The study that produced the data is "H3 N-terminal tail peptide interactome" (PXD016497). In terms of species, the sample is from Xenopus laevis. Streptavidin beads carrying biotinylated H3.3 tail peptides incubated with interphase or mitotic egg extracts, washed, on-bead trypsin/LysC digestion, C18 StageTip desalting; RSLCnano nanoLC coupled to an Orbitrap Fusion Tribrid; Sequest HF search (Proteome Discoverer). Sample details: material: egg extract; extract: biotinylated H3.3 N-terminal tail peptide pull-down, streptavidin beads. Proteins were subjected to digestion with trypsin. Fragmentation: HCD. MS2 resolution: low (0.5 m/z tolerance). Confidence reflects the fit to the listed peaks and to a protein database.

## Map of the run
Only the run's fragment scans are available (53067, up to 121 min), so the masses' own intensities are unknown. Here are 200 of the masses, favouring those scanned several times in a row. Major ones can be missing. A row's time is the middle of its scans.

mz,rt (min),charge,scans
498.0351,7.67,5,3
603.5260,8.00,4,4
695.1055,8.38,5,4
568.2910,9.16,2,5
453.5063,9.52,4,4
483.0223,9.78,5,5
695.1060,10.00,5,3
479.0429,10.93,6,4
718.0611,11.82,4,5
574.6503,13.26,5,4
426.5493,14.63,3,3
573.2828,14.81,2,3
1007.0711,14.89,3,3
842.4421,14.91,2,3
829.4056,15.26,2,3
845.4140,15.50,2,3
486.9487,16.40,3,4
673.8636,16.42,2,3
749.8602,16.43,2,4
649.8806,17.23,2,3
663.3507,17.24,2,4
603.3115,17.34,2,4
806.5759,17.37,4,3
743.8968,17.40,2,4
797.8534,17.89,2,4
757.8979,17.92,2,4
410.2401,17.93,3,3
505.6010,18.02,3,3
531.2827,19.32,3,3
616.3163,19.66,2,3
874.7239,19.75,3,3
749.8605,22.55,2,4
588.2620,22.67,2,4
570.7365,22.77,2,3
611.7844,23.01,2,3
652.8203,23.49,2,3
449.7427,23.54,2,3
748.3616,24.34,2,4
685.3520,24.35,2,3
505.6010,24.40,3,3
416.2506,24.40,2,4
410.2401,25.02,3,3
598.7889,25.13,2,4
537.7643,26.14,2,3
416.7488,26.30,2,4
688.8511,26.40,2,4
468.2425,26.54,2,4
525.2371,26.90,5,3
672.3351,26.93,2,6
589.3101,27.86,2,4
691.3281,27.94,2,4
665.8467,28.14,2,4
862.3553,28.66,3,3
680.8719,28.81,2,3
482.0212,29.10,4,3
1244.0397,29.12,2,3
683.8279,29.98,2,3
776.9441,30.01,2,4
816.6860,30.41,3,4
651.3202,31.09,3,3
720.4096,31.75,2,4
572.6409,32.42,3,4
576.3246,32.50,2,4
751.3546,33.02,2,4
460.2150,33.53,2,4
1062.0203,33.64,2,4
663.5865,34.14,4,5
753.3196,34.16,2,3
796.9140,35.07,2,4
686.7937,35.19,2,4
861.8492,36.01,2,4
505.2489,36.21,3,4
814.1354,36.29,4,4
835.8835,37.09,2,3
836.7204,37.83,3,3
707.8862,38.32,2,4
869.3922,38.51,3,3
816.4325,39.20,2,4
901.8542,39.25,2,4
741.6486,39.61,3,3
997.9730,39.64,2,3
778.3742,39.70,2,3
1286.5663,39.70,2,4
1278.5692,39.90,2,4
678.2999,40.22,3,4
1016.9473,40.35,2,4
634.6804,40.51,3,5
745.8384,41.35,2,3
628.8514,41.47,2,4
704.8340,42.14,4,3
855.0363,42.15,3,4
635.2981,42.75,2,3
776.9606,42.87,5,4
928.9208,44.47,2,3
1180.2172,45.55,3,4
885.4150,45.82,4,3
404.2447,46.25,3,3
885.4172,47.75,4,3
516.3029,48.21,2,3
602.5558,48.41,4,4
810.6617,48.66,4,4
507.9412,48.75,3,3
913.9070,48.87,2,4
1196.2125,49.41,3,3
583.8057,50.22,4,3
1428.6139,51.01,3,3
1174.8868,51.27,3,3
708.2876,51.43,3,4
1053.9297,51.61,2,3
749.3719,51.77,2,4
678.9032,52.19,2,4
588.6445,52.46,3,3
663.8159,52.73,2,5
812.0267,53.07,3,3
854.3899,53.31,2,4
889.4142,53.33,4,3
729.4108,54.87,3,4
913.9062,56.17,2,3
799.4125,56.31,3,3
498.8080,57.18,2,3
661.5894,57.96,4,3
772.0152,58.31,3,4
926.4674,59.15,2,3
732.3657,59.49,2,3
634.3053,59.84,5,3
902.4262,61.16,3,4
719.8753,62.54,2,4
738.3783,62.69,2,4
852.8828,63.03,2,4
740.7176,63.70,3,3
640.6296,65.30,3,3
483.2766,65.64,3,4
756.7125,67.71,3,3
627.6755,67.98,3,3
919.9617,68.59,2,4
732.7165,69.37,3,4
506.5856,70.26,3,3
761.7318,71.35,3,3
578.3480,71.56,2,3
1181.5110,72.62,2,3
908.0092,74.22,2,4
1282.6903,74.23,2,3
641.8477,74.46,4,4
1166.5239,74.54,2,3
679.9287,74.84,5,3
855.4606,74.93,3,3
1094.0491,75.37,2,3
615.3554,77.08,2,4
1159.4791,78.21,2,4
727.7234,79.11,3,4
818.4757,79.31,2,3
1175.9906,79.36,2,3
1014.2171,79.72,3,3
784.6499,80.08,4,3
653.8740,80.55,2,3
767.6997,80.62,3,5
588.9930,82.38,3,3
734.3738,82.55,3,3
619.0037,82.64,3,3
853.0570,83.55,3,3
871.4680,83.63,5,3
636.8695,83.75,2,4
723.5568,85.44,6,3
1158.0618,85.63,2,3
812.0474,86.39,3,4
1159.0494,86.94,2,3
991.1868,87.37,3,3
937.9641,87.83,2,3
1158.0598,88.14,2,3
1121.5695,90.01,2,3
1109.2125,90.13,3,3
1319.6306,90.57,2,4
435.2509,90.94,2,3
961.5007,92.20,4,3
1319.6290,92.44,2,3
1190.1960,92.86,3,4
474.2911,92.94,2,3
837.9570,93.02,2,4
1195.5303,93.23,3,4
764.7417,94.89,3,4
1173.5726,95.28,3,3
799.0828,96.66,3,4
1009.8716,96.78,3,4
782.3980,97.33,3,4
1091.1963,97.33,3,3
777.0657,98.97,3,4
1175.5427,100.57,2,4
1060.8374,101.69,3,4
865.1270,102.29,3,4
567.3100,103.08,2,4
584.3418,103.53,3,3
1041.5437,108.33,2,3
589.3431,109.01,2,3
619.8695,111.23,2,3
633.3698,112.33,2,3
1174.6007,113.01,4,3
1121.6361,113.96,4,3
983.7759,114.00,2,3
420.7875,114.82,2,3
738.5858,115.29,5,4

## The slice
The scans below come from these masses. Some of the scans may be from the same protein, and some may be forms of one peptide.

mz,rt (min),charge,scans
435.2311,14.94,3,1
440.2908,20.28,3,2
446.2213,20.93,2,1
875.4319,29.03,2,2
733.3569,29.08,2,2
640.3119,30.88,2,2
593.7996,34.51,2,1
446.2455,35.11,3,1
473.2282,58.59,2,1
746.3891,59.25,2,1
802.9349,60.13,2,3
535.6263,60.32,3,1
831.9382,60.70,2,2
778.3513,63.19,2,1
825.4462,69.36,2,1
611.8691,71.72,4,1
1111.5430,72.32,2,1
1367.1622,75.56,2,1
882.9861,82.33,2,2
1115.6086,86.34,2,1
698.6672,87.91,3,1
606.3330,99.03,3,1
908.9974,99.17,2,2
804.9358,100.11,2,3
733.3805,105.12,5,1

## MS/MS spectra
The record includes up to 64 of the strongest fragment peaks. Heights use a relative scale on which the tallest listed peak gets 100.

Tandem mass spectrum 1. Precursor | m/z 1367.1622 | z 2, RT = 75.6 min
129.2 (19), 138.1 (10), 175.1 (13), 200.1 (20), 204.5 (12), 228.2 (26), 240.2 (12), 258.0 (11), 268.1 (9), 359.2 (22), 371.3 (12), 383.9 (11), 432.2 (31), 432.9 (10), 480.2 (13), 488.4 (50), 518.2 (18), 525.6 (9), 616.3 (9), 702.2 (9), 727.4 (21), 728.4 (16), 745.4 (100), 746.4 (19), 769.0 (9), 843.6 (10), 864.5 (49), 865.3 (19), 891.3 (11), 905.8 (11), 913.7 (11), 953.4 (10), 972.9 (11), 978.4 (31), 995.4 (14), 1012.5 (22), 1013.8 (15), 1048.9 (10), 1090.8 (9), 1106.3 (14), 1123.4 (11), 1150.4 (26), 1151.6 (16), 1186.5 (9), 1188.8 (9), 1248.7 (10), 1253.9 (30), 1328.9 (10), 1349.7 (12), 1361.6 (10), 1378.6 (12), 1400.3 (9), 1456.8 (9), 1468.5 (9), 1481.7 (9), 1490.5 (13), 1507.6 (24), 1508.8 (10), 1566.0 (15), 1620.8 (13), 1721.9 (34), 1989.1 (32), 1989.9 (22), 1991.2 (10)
ID: NIMEKEPAVTIEIDATNPGYDAWR
Match confidence: 99%
Source protein: TRPM8 channel-associated factor homolog (LOC108711268, A0A1L8GZZ1)
Assigned peaks: 175.1 y1, 432.2 y3, 864.5 y7, 978.4 y8, 1150.4 y10, 1378.6 y12, 1507.6 y13, 1620.8 y14, 1721.9 y15, 1989.1 y18, 1253.9 y22++, 228.2 b2, 359.2 b3, 488.4 b4, 616.3 b5, 745.4 b6, 913.7 b8, 1012.5 b9, 1361.6 y12-NH3, 727.4 b6-H2O, 995.4 b9-NH3, 200.1 a2, 746.4 b6 M+1, 865.3 y7 M+1, 1151.6 y10 M+1, 1508.8 y13 M+1, 1989.9 y18 M+1

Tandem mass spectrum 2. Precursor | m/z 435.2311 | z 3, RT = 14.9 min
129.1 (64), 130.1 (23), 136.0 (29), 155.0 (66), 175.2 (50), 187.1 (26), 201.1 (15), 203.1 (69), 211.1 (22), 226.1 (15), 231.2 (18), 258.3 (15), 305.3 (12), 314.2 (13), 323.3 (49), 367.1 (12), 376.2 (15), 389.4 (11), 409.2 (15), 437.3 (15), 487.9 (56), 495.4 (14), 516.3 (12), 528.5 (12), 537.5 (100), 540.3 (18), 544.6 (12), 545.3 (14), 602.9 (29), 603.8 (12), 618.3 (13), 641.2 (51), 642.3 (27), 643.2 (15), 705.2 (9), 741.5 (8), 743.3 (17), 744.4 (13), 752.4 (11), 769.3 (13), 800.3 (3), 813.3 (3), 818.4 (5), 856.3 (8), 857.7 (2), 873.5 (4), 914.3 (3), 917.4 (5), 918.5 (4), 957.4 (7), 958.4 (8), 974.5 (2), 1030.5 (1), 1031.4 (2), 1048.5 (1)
ID: VMVTLDEANRR
Match confidence: 99%
Source protein: Uncharacterized protein zpy1.L isoform X1 (zpy1.L, A0A8J0USK1)
Assigned peaks: 175.2 y1, 516.3 y4, 323.3 y5++, 873.5 y7, 437.3 y7++, 974.5 y8, 487.9 y8++, 537.5 y9++, 602.9 y10++, 231.2 b2, 856.3 y7-NH3, 957.4 y8-NH3, 528.5 y9-H2O++, 641.2 b6-H2O, 203.1 a2, 314.2 y2-NH3 or y5-H2O++, 642.3 b6-H2O M+1

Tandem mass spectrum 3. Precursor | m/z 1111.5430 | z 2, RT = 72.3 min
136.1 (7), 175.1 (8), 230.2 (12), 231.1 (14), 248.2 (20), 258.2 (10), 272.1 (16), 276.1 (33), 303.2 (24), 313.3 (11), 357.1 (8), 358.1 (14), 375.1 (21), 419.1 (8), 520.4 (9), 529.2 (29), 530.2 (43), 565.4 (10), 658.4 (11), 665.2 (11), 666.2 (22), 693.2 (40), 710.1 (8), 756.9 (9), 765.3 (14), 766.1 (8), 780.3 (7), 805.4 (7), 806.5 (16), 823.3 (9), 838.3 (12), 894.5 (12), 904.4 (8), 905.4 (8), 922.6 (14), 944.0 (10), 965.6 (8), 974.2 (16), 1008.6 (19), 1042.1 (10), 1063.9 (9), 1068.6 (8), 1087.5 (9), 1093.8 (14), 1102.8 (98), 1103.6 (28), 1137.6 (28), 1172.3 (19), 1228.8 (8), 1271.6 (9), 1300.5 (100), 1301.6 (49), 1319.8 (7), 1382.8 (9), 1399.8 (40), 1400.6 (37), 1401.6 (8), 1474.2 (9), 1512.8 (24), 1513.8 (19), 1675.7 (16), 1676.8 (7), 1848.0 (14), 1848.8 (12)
ID: QFVGDYLVYENEVTFDRK
Match confidence: 99%
Source protein: Uncharacterized protein zpy1.L isoform X1 (zpy1.L, A0A8J0USK1)
Assigned peaks: 303.2 y2, 565.4 y4, 666.2 y5, 765.3 y6, 894.5 y7, 1008.6 y8, 1137.6 y9, 1300.5 y10, 1399.8 y11, 1512.8 y12, 756.9 y12++, 1675.7 y13, 838.3 y13++, 1848.0 y15, 974.2 y16++, 276.1 b2, 375.1 b3, 710.1 b6, 823.3 b7, 922.6 b8, 258.2 b2-H2O, 357.1 b3-H2O, 358.1 b3-NH3, 529.2 b5-H2O, 530.2 b5-NH3, 693.2 b6-NH3, 805.4 b7-H2O, 806.5 b7-NH3, 904.4 b8-H2O, 905.4 b8-NH3, 1068.6 b9-NH3, 248.2 a2, 1102.8 p-H2O++, 136.1 Y immonium, 766.1 y6 M+1, 1301.6 y10 M+1, 1400.6 y11 M+1, 1513.8 y12 M+1, 1676.8 y13 M+1, 1848.8 y15 M+1

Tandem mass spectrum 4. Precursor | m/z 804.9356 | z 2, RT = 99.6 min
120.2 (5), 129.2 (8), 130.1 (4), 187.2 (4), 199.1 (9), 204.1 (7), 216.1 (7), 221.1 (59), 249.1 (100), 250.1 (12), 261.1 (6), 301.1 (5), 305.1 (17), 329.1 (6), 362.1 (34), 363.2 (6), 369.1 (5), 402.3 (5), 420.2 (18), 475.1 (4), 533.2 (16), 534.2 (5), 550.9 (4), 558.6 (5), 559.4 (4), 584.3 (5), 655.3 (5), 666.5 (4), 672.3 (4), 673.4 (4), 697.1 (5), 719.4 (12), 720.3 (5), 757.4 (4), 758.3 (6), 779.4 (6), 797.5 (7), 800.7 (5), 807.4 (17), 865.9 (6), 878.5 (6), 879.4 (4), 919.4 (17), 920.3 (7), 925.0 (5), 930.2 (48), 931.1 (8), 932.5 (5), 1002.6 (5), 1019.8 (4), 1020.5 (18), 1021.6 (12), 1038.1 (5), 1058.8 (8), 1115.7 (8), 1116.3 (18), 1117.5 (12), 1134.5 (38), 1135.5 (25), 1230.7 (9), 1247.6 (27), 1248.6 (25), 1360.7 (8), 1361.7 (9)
ID: TFILNTISWLDTGK
Match confidence: 99%
Source protein: TRPM8 channel-associated factor homolog (LOC108711268, A0A1L8GZZ1)
Assigned peaks: 204.1 y2, 305.1 y3, 420.2 y4, 533.2 y5, 719.4 y6, 919.4 y8, 1020.5 y9, 1134.5 y10, 1247.6 y11, 1360.7 y12, 249.1 b2, 362.1 b3, 1002.6 y9-H2O, 1230.7 y11-NH3, 672.3 b6-H2O, 221.1 a2, 363.2 b3 M+1, 534.2 y5 M+1, 720.3 y6 M+1, 920.3 y8 M+1, 1021.6 y9 M+1, 1135.5 y10 M+1, 1248.6 y11 M+1

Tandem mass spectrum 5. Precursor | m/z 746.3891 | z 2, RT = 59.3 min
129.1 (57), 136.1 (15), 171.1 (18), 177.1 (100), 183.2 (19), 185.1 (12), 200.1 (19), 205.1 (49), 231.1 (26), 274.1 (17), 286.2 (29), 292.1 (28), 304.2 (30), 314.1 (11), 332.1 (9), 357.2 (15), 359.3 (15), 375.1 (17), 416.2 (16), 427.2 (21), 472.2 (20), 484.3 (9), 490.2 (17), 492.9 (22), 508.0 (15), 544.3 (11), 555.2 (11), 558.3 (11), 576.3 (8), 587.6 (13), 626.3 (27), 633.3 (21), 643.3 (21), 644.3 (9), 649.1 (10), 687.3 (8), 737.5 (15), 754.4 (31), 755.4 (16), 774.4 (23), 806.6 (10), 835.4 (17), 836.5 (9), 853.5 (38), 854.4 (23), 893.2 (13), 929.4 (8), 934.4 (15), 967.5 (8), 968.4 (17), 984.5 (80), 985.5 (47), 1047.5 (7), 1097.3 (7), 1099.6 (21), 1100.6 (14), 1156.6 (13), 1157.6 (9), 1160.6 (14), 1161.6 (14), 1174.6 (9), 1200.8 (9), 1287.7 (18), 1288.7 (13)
ID: GFSTDPISEQAKVI
Match confidence: 99%
Source protein: Uncharacterized protein zpy1.L isoform X1 (zpy1.L, A0A8J0USK1)
Assigned peaks: 231.1 y2, 359.3 y3, 558.3 y5, 687.3 y6, 774.4 y7, 984.5 y9, 492.9 y9++, 1099.6 y10, 1287.7 y12, 205.1 b2, 292.1 b3, 934.4 b9, 967.5 y9-NH3, 274.1 b3-H2O, 375.1 b4-H2O, 490.2 b5-H2O, 177.1 a2, 737.5 p-H2O++, 985.5 y9 M+1, 1100.6 y10 M+1, 1288.7 y12 M+1

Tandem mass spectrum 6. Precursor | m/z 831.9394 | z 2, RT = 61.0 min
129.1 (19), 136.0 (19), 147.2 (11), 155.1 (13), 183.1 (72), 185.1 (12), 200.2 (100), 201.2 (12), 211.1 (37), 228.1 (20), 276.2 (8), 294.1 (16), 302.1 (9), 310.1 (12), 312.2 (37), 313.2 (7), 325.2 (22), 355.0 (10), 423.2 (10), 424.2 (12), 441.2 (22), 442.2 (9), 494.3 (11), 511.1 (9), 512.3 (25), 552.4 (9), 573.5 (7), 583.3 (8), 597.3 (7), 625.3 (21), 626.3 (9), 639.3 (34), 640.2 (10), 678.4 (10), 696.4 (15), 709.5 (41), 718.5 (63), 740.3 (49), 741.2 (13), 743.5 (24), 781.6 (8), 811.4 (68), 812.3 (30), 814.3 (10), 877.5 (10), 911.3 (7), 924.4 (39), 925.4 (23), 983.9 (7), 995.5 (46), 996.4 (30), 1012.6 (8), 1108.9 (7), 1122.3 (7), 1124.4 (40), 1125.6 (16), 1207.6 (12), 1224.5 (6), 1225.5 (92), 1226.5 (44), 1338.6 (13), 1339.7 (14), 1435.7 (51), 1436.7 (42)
ID: NLPLTEALATSQNYK
Match confidence: 99%
Source protein: a variant or close relative of Uncharacterized protein zpy1.L isoform X1 (zpy1.L, A0A8J0USK1)
Assigned peaks: 147.2 y1, 310.1 y2, 424.2 y3, 552.4 y4, 639.3 y5, 740.3 y6, 811.4 y7, 924.4 y8, 995.5 y9, 1124.4 y10, 1225.5 y11, 1338.6 y12, 1435.7 y13, 718.5 y13++, 228.1 b2, 325.2 b3, 129.1 y1-H2O, 1207.6 y11-H2O, 211.1 b2-NH3, 200.2 a2, 136.0 Y immonium, 640.2 y5 M+1, 741.2 y6 M+1, 812.3 y7 M+1, 925.4 y8 M+1, 996.4 y9 M+1, 1125.6 y10 M+1, 1226.5 y11 M+1, 1436.7 y13 M+1

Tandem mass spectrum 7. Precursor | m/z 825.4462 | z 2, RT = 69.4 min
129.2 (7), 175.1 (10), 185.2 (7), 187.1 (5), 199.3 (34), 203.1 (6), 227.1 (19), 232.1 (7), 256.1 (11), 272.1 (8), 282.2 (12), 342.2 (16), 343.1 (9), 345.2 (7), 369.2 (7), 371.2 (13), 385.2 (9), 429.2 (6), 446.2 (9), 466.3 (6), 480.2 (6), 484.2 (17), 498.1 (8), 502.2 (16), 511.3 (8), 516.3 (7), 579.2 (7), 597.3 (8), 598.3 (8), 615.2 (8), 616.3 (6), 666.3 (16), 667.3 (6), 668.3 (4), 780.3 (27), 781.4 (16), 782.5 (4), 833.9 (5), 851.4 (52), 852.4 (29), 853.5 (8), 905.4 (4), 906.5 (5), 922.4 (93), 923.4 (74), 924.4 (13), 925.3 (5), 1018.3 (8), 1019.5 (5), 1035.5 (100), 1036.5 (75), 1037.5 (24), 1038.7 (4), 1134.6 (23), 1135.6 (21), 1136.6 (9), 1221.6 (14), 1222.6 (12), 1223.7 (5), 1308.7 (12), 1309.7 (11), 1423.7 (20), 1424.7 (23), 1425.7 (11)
ID: LLDSSVIAANGYTLGR
Match confidence: 99%
Source protein: Uncharacterized protein zpy1.L isoform X1 (zpy1.L, A0A8J0USK1)
Assigned peaks: 175.1 y1, 232.1 y2, 345.2 y3, 446.2 y4, 666.3 y6, 780.3 y7, 851.4 y8, 922.4 y9, 1035.5 y10, 1134.6 y11, 1221.6 y12, 1308.7 y13, 1423.7 y14, 227.1 b2, 342.2 b3, 516.3 b5, 615.2 b6, 905.4 y9-NH3, 498.1 b5-H2O, 597.3 b6-H2O, 199.3 a2, 667.3 y6 M+1, 852.4 y8 M+1, 1036.5 y10 M+1, 1222.6 y12 M+1, 1309.7 y13 M+1

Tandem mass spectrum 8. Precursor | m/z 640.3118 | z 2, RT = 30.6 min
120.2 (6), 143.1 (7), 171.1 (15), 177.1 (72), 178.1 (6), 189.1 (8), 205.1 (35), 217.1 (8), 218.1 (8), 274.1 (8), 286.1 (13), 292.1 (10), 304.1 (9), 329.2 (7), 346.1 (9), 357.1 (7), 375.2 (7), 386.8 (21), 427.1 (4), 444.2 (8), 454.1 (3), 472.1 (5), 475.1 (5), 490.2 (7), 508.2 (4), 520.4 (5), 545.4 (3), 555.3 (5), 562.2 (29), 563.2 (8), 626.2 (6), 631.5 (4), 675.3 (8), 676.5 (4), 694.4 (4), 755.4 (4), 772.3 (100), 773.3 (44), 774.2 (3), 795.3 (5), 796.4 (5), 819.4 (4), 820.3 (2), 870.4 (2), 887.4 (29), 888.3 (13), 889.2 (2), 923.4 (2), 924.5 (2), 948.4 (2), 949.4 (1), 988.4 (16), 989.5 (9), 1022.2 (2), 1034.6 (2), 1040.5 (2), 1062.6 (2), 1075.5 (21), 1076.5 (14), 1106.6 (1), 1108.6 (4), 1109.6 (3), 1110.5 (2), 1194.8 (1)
Relative to scan 5, this peptide measures about 212.15 Da lighter. The peaks in common include scan 5's b2 and b3. Shifted by that mass, divided by the ion's charge: scan 5's y5 to 346.1 (y3 here), y6 to 475.1 (y4 here), y7 to 562.2 (y5 here), y9 to 772.3 (y7 here), y9++ to 386.8 (y7++ here).
ID: GFSTDPISEQAK
Match confidence: 99%
Source protein: Uncharacterized protein zpy1.L isoform X1 (zpy1.L, A0A8J0USK1)
Assigned peaks: 218.1 y2, 346.1 y3, 475.1 y4, 562.2 y5, 675.3 y6, 772.3 y7, 386.8 y7++, 887.4 y8, 444.2 y8++, 988.4 y9, 1075.5 y10, 205.1 b2, 292.1 b3, 508.2 b5, 755.4 y7-NH3, 870.4 y8-NH3, 274.1 b3-H2O, 375.2 b4-H2O, 490.2 b5-H2O, 177.1 a2, 563.2 y5 M+1, 676.5 y6 M+1, 773.3 y7 M+1, 888.3 y8 M+1, 989.5 y9 M+1, 1076.5 y10 M+1

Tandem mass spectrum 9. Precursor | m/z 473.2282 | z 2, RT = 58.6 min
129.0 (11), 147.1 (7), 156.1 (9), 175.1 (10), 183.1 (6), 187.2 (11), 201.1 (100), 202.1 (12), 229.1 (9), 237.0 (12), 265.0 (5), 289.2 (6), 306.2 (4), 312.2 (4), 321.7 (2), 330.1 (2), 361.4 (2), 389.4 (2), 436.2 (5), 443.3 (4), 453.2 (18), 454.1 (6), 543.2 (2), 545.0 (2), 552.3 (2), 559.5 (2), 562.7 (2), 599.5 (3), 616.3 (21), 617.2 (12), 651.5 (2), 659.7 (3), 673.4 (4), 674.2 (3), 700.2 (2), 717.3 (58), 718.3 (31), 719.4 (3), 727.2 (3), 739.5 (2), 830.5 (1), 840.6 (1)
ID: DITYFMR
Match confidence: 99%
Source protein: TRPM8 channel-associated factor homolog (LOC108711268, A0A1L8GZZ1)
Assigned peaks: 175.1 y1, 306.2 y2, 453.2 y3, 616.3 y4, 717.3 y5, 229.1 b2, 330.1 b3, 289.2 y2-NH3, 436.2 y3-NH3, 700.2 y5-NH3, 312.2 b3-H2O, 201.1 a2, 454.1 y3 M+1, 718.3 y5 M+1

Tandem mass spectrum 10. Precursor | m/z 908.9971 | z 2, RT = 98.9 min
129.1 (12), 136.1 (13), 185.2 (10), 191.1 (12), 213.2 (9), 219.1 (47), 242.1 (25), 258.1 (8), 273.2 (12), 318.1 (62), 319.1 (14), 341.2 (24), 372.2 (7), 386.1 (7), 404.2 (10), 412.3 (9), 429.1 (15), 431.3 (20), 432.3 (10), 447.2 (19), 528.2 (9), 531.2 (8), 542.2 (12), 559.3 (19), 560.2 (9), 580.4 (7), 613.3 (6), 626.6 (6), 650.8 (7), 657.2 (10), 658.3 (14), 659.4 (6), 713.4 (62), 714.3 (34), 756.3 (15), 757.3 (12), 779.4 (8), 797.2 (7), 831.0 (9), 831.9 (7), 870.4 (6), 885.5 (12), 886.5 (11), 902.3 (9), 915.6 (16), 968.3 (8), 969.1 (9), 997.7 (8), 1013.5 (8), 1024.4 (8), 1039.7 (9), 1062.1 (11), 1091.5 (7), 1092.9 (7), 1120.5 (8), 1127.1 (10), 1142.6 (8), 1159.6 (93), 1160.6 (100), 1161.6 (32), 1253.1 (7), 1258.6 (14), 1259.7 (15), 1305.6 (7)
ID: AFVLQVPFSDPLVEQK
Match confidence: 99%
Source protein: a variant or close relative of Uncharacterized protein zpy1.L isoform X1 (zpy1.L, A0A8J0USK1)
Assigned peaks: 404.2 y3, 713.4 y6, 915.6 y8, 1159.6 y10, 580.4 y10++, 1258.6 y11, 219.1 b2, 318.1 b3, 431.3 b4, 559.3 b5, 658.3 b6, 129.1 y1-H2O, 258.1 y2-NH3, 386.1 y3-H2O, 1142.6 y10-NH3, 542.2 b5-NH3, 885.5 b8-NH3, 191.1 a2, 531.2 a5, 560.2 b5 M+1, 659.4 b6 M+1, 714.3 y6 M+1

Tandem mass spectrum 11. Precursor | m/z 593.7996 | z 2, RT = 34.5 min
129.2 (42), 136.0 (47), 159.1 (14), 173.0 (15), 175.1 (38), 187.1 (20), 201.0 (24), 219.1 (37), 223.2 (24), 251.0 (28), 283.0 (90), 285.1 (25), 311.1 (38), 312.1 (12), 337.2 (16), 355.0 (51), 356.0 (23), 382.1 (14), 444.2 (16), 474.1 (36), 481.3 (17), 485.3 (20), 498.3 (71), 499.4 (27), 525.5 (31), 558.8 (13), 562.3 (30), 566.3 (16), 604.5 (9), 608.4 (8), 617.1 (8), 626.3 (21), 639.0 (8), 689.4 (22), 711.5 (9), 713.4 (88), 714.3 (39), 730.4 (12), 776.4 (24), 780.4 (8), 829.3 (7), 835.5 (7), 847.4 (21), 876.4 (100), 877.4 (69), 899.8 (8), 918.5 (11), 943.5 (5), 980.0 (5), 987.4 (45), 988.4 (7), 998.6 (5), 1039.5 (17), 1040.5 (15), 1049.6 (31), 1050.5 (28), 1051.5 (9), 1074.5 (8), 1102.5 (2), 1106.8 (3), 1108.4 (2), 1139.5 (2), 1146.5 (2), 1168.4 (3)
ID: M(+15.99)YYSQPLIR
Match confidence: 99%
Source protein: Uncharacterized protein zpy1.L isoform X1 (zpy1.L, A0A8J0USK1)
Assigned peaks: 175.1 y1, 498.3 y4, 626.3 y5, 713.4 y6, 876.4 y7, 1039.5 y8, 311.1 b2, 474.1 b3, 481.3 y4-NH3, 608.4 y5-H2O, 283.0 a2, 136.0 Y immonium, 499.4 y4 M+1, 714.3 y6 M+1, 877.4 y7 M+1

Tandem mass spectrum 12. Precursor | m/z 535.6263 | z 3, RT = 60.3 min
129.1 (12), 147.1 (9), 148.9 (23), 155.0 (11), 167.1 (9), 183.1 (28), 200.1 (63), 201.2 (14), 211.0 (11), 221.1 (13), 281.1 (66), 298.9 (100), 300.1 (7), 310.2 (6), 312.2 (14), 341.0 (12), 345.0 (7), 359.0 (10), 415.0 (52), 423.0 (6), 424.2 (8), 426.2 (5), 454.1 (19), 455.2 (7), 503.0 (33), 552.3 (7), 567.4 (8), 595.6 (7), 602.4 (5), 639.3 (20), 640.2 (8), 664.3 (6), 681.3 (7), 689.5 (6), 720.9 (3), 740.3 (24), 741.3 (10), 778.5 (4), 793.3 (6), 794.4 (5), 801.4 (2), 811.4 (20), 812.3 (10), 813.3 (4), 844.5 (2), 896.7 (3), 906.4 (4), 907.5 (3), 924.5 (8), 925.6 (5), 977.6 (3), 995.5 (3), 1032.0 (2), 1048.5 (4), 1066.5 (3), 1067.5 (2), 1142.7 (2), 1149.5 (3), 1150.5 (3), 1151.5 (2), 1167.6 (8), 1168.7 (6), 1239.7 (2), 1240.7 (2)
ID: NLPLTAALATSQNYK
Match confidence: 99%
Source protein: Uncharacterized protein zpy1.L isoform X1 (zpy1.L, A0A8J0USK1)
Assigned peaks: 147.1 y1, 310.2 y2, 424.2 y3, 552.3 y4, 639.3 y5, 740.3 y6, 811.4 y7, 924.5 y8, 995.5 y9, 1066.5 y10, 1167.6 y11, 689.5 y13++, 681.3 b7, 341.0 b7++, 129.1 y1-H2O, 793.3 y7-H2O, 906.4 y8-H2O, 977.6 y9-H2O, 1048.5 y10-H2O, 1149.5 y11-H2O, 211.0 b2-NH3, 664.3 b7-NH3, 720.9 b14-H2O++, 200.1 a2, 640.2 y5 M+1, 741.3 y6 M+1, 812.3 y7 M+1, 907.5 y8-H2O M+1, 925.6 y8 M+1, 1067.5 y10 M+1, 1168.7 y11 M+1

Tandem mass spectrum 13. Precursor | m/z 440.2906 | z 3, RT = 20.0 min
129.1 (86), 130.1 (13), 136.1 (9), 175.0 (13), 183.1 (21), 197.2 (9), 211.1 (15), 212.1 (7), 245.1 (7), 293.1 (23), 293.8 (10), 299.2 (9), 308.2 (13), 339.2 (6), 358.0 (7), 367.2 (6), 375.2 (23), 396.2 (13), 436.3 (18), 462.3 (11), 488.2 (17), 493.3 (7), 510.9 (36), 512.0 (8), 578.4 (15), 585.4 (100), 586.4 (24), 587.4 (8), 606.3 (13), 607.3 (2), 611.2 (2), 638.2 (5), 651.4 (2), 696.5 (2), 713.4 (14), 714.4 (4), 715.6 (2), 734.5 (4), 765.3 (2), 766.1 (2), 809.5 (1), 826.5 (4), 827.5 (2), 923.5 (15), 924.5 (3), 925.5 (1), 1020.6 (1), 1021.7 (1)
ID: KGLPPIKPIISR
Match confidence: 99%
Source protein: Uncharacterized protein zpy1.L isoform X1 (zpy1.L, A0A8J0USK1)
Assigned peaks: 175.0 y1, 375.2 y3, 488.2 y4, 585.4 y5, 293.1 y5++, 713.4 y6, 826.5 y7, 923.5 y8, 462.3 y8++, 1020.6 y9, 510.9 y9++, 299.2 b3, 396.2 b4, 493.3 b5, 606.3 b6, 734.5 b7, 586.4 y5 M+1, 607.3 b6 M+1, 714.4 y6 M+1, 827.5 y7 M+1, 924.5 y8 M+1

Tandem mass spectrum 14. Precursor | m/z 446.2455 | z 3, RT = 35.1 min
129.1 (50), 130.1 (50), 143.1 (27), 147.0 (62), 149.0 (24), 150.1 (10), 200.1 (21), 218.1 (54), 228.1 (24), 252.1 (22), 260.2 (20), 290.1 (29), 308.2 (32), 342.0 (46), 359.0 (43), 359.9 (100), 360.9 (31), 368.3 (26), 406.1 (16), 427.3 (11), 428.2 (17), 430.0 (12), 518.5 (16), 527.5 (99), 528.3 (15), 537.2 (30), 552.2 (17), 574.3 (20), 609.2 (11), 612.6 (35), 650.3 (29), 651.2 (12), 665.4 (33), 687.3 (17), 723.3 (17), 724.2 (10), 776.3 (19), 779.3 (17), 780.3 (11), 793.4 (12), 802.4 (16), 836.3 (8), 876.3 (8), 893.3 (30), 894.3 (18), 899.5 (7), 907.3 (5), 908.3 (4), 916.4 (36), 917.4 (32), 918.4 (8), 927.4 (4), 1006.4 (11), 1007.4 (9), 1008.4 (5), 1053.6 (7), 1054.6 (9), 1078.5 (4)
ID: IGIHNDLENLAK
Match confidence: 99%
Source protein: TRPM8 channel-associated factor homolog (LOC108711268, A0A1L8GZZ1)
Assigned peaks: 147.0 y1, 218.1 y2, 574.3 y5, 687.3 y6, 802.4 y7, 916.4 y8, 1053.6 y9, 527.5 y9++, 612.6 y11++, 650.3 b6, 1006.4 b9, 129.1 y1-H2O, 200.1 y2-H2O, 427.3 y4-H2O, 428.2 y4-NH3, 899.5 y8-NH3, 143.1 a2, 651.2 b6 M+1

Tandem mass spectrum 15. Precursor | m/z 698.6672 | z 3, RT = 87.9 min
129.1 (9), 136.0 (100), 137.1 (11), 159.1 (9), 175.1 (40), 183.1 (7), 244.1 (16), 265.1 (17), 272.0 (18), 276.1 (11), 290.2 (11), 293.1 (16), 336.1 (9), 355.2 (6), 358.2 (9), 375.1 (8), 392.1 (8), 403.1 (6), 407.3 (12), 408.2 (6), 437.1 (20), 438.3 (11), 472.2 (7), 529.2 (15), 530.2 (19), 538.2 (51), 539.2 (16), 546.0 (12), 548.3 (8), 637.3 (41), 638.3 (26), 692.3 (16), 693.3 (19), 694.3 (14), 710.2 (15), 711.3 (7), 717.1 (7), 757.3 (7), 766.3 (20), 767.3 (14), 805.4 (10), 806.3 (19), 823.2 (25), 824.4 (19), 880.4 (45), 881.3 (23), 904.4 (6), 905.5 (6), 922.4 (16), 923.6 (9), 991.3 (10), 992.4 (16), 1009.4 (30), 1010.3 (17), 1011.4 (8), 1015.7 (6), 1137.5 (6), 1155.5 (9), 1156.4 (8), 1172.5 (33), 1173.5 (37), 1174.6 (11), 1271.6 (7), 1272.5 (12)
Relative to scan 3, this peptide measures about 128.09 Da lighter. The peaks in common include that scan's b2, b3, b6 and b8. Shifted by that mass: that scan's y2 to 175.1 (y1 here), y4 to 437.1 (y3 here), y5 to 538.2 (y4 here), y6 to 637.3 (y5 here), y7 to 766.3 (y6 here).
ID: QFVGDYLVYENEVTFDR
Match confidence: 99%
Source protein: Uncharacterized protein zpy1.L isoform X1 (zpy1.L, A0A8J0USK1)
Assigned peaks: 175.1 y1, 290.2 y2, 437.1 y3, 538.2 y4, 637.3 y5, 766.3 y6, 880.4 y7, 1009.4 y8, 1172.5 y9, 1271.6 y10, 276.1 b2, 375.1 b3, 710.2 b6, 922.4 b8, 272.0 y2-H2O, 992.4 y8-NH3, 1155.5 y9-NH3, 358.2 b3-NH3, 529.2 b5-H2O, 530.2 b5-NH3, 692.3 b6-H2O, 805.4 b7-H2O, 806.3 b7-NH3, 904.4 b8-H2O, 693.3 b6-NH3 or y11++, 136.0 Y immonium, 539.2 y4 M+1, 711.3 b6 M+1, 881.3 y7 M+1, 923.6 b8 M+1, 1010.3 y8 M+1

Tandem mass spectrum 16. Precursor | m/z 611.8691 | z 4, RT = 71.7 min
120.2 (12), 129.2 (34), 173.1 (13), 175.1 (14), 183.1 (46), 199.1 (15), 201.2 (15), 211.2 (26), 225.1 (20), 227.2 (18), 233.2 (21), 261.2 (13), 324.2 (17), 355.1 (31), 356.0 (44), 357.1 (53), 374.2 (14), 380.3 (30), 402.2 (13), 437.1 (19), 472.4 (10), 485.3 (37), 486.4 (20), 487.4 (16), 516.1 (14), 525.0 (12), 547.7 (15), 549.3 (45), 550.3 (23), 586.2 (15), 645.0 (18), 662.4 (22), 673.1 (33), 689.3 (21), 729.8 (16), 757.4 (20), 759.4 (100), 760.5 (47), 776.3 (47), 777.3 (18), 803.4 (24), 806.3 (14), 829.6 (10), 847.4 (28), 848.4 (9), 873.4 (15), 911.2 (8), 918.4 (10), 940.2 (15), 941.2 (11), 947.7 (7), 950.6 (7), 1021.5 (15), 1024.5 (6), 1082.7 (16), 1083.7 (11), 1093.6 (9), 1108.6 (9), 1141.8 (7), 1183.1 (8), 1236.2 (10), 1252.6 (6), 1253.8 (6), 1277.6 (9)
ID: HSVIKPINTPFKPLLPIFINR
Match confidence: 99%
Source protein: Uncharacterized protein zpy1.L isoform X1 (zpy1.L, A0A8J0USK1)
Assigned peaks: 175.1 y1, 402.2 y3, 549.3 y4, 759.4 y6, 380.3 y6++, 1082.7 y9, 225.1 b2, 324.2 b3, 525.0 b14+++, 673.1 b12-H2O++, 662.4 y5 or b6, 757.4 b7-H2O or b20+++, 120.2 F immonium, 760.5 y6 M+1, 1083.7 y9 M+1

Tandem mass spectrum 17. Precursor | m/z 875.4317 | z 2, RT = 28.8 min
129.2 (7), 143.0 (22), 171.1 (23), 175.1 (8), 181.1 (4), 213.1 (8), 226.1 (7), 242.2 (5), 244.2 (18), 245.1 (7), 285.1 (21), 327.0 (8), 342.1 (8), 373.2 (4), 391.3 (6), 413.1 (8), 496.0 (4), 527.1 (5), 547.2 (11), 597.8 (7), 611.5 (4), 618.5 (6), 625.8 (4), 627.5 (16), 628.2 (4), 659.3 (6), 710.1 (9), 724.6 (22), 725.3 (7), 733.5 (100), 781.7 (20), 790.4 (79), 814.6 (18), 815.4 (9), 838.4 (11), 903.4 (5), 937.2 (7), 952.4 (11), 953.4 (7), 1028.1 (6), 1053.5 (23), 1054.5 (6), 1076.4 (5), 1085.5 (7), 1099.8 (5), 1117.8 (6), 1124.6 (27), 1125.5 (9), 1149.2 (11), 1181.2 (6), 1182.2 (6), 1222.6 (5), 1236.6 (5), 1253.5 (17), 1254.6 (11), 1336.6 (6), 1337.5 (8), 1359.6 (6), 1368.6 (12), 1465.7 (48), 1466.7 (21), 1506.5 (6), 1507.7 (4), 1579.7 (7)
ID: AVNPDEATNQYRFPK
Match confidence: 99%
Source protein: TRPM8 channel-associated factor homolog (LOC108711268, A0A1L8GZZ1)
Assigned peaks: 244.2 y2, 391.3 y3, 547.2 y4, 838.4 y6, 952.4 y7, 1053.5 y8, 1124.6 y9, 1253.5 y10, 627.5 y10++, 1368.6 y11, 1465.7 y12, 733.5 y12++, 1579.7 y13, 790.4 y13++, 171.1 b2, 285.1 b3, 1359.6 b12, 1506.5 b13, 129.2 y1-H2O, 226.1 y2-H2O, 373.2 y3-H2O, 1236.6 y10-NH3, 724.6 y12-H2O++, 143.0 a2, 953.4 y7 M+1, 1054.5 y8 M+1, 1125.5 y9 M+1, 1254.6 y10 M+1, 1466.7 y12 M+1, 1507.7 b13 M+1

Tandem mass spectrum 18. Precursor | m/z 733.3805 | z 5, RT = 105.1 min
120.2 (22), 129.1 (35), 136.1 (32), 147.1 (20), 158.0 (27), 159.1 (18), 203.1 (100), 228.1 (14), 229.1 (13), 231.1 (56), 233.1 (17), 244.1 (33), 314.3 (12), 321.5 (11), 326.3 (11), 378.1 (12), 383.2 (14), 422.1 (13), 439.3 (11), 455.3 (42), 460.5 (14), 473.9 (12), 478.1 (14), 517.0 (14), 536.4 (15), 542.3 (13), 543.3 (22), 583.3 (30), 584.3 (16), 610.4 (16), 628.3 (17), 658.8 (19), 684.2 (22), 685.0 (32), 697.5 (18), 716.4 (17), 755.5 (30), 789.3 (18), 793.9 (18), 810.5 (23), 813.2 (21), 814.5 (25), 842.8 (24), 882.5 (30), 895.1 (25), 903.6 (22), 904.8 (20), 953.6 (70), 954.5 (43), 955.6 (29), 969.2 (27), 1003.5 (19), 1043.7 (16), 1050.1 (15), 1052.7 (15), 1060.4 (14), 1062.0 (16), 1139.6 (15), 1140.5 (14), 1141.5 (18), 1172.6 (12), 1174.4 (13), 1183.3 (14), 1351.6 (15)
ID: MVVVAHENYLNMKEFMVFLNNSVAWLKPNPK
Match confidence: 99%
Source protein: TRPM8 channel-associated factor homolog (LOC108711268, A0A1L8GZZ1)
Assigned peaks: 147.1 y1, 244.1 y2, 455.3 y4, 228.1 y4++, 583.3 y5, 882.5 y7, 953.6 y8, 1052.7 y9, 814.5 y14++, 231.1 b2, 903.6 b15++, 969.2 b16++, 129.1 y1-H2O, 203.1 a2, 1003.5 y17++ or y25-H2O+++, 120.2 F immonium, 136.1 Y immonium, 954.5 y8 M+1

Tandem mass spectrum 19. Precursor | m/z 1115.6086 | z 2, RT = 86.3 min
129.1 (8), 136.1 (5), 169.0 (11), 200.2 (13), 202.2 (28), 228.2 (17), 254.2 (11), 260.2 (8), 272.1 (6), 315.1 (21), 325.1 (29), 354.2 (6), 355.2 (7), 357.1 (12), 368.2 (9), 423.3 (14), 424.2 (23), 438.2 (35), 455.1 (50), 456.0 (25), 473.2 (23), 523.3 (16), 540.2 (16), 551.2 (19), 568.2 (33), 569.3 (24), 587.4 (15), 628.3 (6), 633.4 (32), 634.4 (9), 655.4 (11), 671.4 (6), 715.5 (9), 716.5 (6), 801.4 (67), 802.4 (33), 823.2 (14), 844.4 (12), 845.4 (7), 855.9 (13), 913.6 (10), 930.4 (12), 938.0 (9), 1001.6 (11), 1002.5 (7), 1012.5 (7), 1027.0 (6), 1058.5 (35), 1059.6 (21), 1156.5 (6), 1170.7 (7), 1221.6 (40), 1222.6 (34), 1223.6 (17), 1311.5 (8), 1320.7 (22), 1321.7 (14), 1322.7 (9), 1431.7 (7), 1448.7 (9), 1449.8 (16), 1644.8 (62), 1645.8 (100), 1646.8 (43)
ID: SNLGTIPVQVYGAEPAPIYIK
Match confidence: 99%
Source protein: TRPM8 channel-associated factor homolog (LOC108711268, A0A1L8GZZ1)
Assigned peaks: 260.2 y2, 423.3 y3, 633.4 y5, 801.4 y7, 930.4 y8, 1001.6 y9, 1058.5 y10, 1221.6 y11, 1320.7 y12, 1448.7 y13, 1644.8 y15, 823.2 y15++, 202.2 b2, 315.1 b3, 473.2 b5, 129.1 y1-H2O, 1431.7 y13-NH3, 354.2 b4-H2O, 355.2 b4-NH3, 455.1 b5-H2O, 568.2 b6-H2O, 655.4 a7, 136.1 Y immonium, 634.4 y5 M+1, 802.4 y7 M+1, 1002.5 y9 M+1, 1059.6 y10 M+1, 1222.6 y11 M+1, 1321.7 y12 M+1

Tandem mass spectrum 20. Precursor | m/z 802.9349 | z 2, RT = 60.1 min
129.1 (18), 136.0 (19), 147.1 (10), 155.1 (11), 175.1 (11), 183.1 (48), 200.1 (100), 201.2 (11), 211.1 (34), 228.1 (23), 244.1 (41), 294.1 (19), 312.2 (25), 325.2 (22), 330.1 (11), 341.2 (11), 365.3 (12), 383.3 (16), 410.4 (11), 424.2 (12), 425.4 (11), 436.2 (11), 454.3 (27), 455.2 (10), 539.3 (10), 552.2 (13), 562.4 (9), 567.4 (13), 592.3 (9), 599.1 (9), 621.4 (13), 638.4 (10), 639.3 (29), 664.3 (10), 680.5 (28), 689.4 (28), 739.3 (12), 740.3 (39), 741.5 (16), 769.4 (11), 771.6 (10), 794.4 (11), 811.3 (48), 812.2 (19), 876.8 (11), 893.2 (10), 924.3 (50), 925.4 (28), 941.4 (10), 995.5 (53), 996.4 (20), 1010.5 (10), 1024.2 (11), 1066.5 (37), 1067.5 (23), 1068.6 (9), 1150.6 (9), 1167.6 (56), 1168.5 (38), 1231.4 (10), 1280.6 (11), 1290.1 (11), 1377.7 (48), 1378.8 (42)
The same neutral mass as scan 12, in a different charge state and at about the same time. Recurring here: that scan's y5, y6, y7, y8, y9, y10, y11 and y13++.
ID: NLPLTAALATSQNYK
Match confidence: 99%
Source protein: Uncharacterized protein zpy1.L isoform X1 (zpy1.L, A0A8J0USK1)
Assigned peaks: 147.1 y1, 424.2 y3, 552.2 y4, 639.3 y5, 740.3 y6, 811.3 y7, 924.3 y8, 995.5 y9, 1066.5 y10, 1167.6 y11, 1280.6 y12, 1377.7 y13, 689.4 y13++, 228.1 b2, 325.2 b3, 539.3 b5, 129.1 y1-H2O, 621.4 y5-H2O, 1150.6 y11-NH3, 211.1 b2-NH3, 592.3 b6-H2O, 664.3 b7-NH3, 200.1 a2, 136.0 Y immonium, 741.5 y6 M+1, 812.2 y7 M+1, 925.4 y8 M+1, 996.4 y9 M+1, 1067.5 y10 M+1, 1168.5 y11 M+1, 1378.8 y13 M+1

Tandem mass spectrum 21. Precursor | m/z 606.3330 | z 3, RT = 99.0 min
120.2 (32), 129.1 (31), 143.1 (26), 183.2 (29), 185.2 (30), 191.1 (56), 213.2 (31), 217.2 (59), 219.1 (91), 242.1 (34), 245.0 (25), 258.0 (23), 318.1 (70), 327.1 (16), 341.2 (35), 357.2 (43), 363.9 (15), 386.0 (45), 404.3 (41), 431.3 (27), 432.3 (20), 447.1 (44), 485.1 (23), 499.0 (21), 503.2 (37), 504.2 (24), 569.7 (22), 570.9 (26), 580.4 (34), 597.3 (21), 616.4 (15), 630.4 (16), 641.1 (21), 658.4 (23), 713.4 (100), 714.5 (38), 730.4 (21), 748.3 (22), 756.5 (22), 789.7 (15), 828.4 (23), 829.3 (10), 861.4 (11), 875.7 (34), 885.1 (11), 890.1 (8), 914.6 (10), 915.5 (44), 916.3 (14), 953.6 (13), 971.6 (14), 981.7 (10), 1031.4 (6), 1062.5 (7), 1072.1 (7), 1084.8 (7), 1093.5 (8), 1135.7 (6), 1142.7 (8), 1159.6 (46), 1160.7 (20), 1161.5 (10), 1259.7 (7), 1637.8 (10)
Same neutral mass as scan 10, at another charge and at about the same time. Shared peaks include that scan's b3, b4, b6, y3, y6, y8, y10 and y10++.
ID: AFVLQVPFSDPLVEQK
Match confidence: 99%
Source protein: a variant or close relative of Uncharacterized protein zpy1.L isoform X1 (zpy1.L, A0A8J0USK1)
Assigned peaks: 404.3 y3, 503.2 y4, 616.4 y5, 713.4 y6, 357.2 y6++, 828.4 y7, 915.5 y8, 1062.5 y9, 1159.6 y10, 580.4 y10++, 219.1 b2, 318.1 b3, 431.3 b4, 658.4 b6, 129.1 y1-H2O, 971.6 b9-H2O, 191.1 a2, 120.2 F immonium, 714.5 y6 M+1, 829.3 y7 M+1, 916.3 y8 M+1, 1160.7 y10 M+1

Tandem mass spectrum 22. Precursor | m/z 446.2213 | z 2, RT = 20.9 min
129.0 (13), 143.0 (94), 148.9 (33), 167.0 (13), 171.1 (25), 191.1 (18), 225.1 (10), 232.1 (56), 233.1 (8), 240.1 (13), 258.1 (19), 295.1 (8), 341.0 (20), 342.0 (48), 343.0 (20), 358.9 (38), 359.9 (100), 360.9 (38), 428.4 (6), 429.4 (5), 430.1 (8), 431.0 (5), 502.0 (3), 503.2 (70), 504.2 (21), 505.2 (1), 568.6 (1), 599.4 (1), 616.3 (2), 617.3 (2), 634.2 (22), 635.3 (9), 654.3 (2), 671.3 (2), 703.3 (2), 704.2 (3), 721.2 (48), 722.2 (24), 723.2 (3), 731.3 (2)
ID: GLSMGVDGR
Match confidence: 95%
Source protein: Uncharacterized protein zpy1.L isoform X1 (zpy1.L, A0A8J0USK1)
Assigned peaks: 232.1 y2, 503.2 y5, 634.2 y6, 721.2 y7, 171.1 b2, 258.1 b3, 703.3 y7-H2O, 704.2 y7-NH3, 240.1 b3-H2O, 143.0 a2, 504.2 y5 M+1, 635.3 y6 M+1, 722.2 y7 M+1

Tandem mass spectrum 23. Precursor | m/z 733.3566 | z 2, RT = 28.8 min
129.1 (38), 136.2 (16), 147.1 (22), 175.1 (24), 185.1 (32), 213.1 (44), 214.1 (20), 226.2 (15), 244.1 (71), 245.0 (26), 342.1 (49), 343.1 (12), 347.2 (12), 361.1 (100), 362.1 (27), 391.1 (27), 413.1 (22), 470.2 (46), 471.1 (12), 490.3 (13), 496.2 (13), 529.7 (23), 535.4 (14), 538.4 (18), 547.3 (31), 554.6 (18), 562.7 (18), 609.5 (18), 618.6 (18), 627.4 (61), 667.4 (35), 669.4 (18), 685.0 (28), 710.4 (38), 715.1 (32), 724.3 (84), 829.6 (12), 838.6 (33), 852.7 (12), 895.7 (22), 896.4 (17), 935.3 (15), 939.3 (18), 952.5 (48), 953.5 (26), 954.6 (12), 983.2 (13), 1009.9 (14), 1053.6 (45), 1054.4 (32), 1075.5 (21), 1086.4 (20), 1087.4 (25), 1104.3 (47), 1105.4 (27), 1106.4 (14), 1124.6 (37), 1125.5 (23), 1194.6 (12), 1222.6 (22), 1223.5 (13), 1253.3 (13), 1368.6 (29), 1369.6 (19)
Compared with scan 17, the neutral mass is about 284.15 Da lighter. Shared peaks include that scan's y3, y4, y6, y7, y8, y9, y10++ and y11. Shifted by that mass: that scan's b12 to 1075.5 (b9 here), b13 to 1222.6 (b10 here).
ID: PDEATNQYRFPK
Match confidence: 99%
Source protein: TRPM8 channel-associated factor homolog (LOC108711268, A0A1L8GZZ1)
Assigned peaks: 147.1 y1, 244.1 y2, 391.1 y3, 547.3 y4, 710.4 y5, 838.6 y6, 952.5 y7, 1053.6 y8, 1124.6 y9, 627.4 y10++, 1368.6 y11, 685.0 y11++, 213.1 b2, 342.1 b3, 413.1 b4, 1075.5 b9, 538.4 b9++, 1222.6 b10, 129.1 y1-H2O, 226.2 y2-H2O, 496.2 b5-H2O, 185.1 a2, 1194.6 a10, 724.3 p-H2O++, 136.2 Y immonium, 953.5 y7 M+1, 1054.4 y8 M+1, 1125.5 y9 M+1, 1223.5 b10 M+1, 1369.6 y11 M+1

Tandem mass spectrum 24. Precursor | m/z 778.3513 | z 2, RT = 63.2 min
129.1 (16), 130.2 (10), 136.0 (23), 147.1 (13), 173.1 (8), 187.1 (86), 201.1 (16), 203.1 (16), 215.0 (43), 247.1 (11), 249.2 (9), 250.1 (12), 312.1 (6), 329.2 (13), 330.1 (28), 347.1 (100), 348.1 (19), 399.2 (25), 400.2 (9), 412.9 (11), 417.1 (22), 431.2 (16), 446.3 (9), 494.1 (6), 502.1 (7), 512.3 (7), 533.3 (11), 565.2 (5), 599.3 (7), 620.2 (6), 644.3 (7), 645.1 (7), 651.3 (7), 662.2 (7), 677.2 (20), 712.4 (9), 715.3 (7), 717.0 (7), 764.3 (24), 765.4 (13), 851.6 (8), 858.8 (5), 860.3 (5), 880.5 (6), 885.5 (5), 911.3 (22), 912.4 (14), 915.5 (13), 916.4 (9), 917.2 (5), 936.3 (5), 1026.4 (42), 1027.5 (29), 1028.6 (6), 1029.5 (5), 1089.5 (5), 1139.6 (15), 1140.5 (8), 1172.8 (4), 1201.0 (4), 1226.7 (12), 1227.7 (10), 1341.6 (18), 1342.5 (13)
ID: DVDSLDFSGSSVPCK
Match confidence: 99%
Source protein: TRPM8 channel-associated factor homolog (LOC108711268, A0A1L8GZZ1)
Assigned peaks: 147.1 y1, 250.1 y2, 347.1 y3, 446.3 y4, 533.3 y5, 620.2 y6, 677.2 y7, 764.3 y8, 911.3 y9, 1026.4 y10, 1139.6 y11, 1341.6 y13, 215.0 b2, 330.1 b3, 417.1 b4, 645.1 b6, 936.3 b9, 129.1 y1-H2O, 329.2 y3-H2O, 662.2 y13-H2O++, 312.1 b3-H2O, 399.2 b4-H2O, 512.3 b5-H2O, 187.1 a2, 502.1 a5, 400.2 b4-H2O M+1, 765.4 y8 M+1, 912.4 y9 M+1, 1027.5 y10 M+1, 1140.5 y11 M+1, 1342.5 y13 M+1

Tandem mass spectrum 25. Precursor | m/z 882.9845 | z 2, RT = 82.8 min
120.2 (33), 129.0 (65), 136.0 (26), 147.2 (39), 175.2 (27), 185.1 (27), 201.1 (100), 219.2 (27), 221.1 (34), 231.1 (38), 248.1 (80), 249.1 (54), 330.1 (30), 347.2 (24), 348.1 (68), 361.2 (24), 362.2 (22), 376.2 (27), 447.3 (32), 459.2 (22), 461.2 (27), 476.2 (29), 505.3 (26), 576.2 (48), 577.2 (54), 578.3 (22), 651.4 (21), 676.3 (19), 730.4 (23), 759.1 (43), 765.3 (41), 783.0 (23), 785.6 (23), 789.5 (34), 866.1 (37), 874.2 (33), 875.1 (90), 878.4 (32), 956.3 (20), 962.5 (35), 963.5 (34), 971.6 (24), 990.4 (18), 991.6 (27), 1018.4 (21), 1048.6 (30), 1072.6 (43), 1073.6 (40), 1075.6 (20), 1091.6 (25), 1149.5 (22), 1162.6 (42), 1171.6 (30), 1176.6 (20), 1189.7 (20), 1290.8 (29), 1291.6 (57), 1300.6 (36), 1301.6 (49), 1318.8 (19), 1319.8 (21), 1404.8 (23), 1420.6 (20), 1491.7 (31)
Against scan 4, this peptide measures about 156.10 Da heavier. Shifted by that mass: scan 4's y3 to 461.2 (y4 here), y4 to 576.2 (y5 here), y8 to 1075.6 (y9 here), y9 to 1176.6 (y10 here), y10 to 1290.8 (y11 here).
ID: TFILNTISWLDTGKR
Match confidence: 99%
Source protein: TRPM8 channel-associated factor homolog (LOC108711268, A0A1L8GZZ1)
Assigned peaks: 175.2 y1, 461.2 y4, 576.2 y5, 962.5 y8, 1075.6 y9, 1176.6 y10, 1290.8 y11, 759.1 y13++, 1189.7 b10, 231.1 b2-H2O, 785.6 b7-H2O, 1171.6 b10-H2O, 221.1 a2, 447.3 a4, 874.2 p-H2O++, 120.2 F immonium

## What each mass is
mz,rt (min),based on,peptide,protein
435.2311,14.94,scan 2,VMVTLDEANRR,zpy1.L
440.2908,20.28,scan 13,KGLPPIKPIISR,zpy1.L
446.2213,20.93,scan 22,GLSMGVDGR,zpy1.L
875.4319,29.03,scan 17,AVNPDEATNQYRFPK,TRPM8 channel-associated factor homolog (A0A1L8GZZ1)
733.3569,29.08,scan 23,PDEATNQYRFPK,TRPM8 channel-associated factor homolog (A0A1L8GZZ1)
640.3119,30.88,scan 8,GFSTDPISEQAK,zpy1.L
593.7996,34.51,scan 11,M(+15.99)YYSQPLIR,zpy1.L
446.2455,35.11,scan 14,IGIHNDLENLAK,TRPM8 channel-associated factor homolog (A0A1L8GZZ1)
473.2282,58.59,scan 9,DITYFMR,TRPM8 channel-associated factor homolog (A0A1L8GZZ1)
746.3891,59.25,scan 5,GFSTDPISEQAKVI,zpy1.L
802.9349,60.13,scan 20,NLPLTAALATSQNYK,zpy1.L
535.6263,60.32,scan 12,NLPLTAALATSQNYK,zpy1.L
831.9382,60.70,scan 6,NLPLTEALATSQNYK,a variant or close relative of zpy1.L
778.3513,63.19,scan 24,DVDSLDFSGSSVPCK,TRPM8 channel-associated factor homolog (A0A1L8GZZ1)
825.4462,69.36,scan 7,LLDSSVIAANGYTLGR,zpy1.L
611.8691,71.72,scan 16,HSVIKPINTPFKPLLPIFINR,zpy1.L
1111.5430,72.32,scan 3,QFVGDYLVYENEVTFDRK,zpy1.L
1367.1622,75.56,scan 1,NIMEKEPAVTIEIDATNPGYDAWR,TRPM8 channel-associated factor homolog (A0A1L8GZZ1)
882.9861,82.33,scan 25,TFILNTISWLDTGKR,TRPM8 channel-associated factor homolog (A0A1L8GZZ1)
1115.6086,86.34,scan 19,SNLGTIPVQVYGAEPAPIYIK,TRPM8 channel-associated factor homolog (A0A1L8GZZ1)
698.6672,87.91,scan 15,QFVGDYLVYENEVTFDR,zpy1.L
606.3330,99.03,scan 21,AFVLQVPFSDPLVEQK,a variant or close relative of zpy1.L
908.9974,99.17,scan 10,AFVLQVPFSDPLVEQK,a variant or close relative of zpy1.L
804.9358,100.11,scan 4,TFILNTISWLDTGK,TRPM8 channel-associated factor homolog (A0A1L8GZZ1)
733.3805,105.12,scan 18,MVVVAHENYLNMKEFMVFLNNSVAWLKPNPK,TRPM8 channel-associated factor homolog (A0A1L8GZZ1)

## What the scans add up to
- Scans 1, 4, 9, 14, 17, 18, 19, 23, 24 and 25: 10 peptides of TRPM8 channel-associated factor homolog (LOC108711268, A0A1L8GZZ1). These scans cover residues 13-27, 58-88, 279-293, 296-307, 398-412, 441-447, 506-529 and 606-626 of its 904 residues.
- Scans 2, 3, 5, 6, 7, 8, 10, 11, 12, 13, 15, 16, 20, 21 and 22: 13 peptides of Uncharacterized protein zpy1.L isoform X1 (zpy1.L, A0A8J0USK1) or of its close relatives.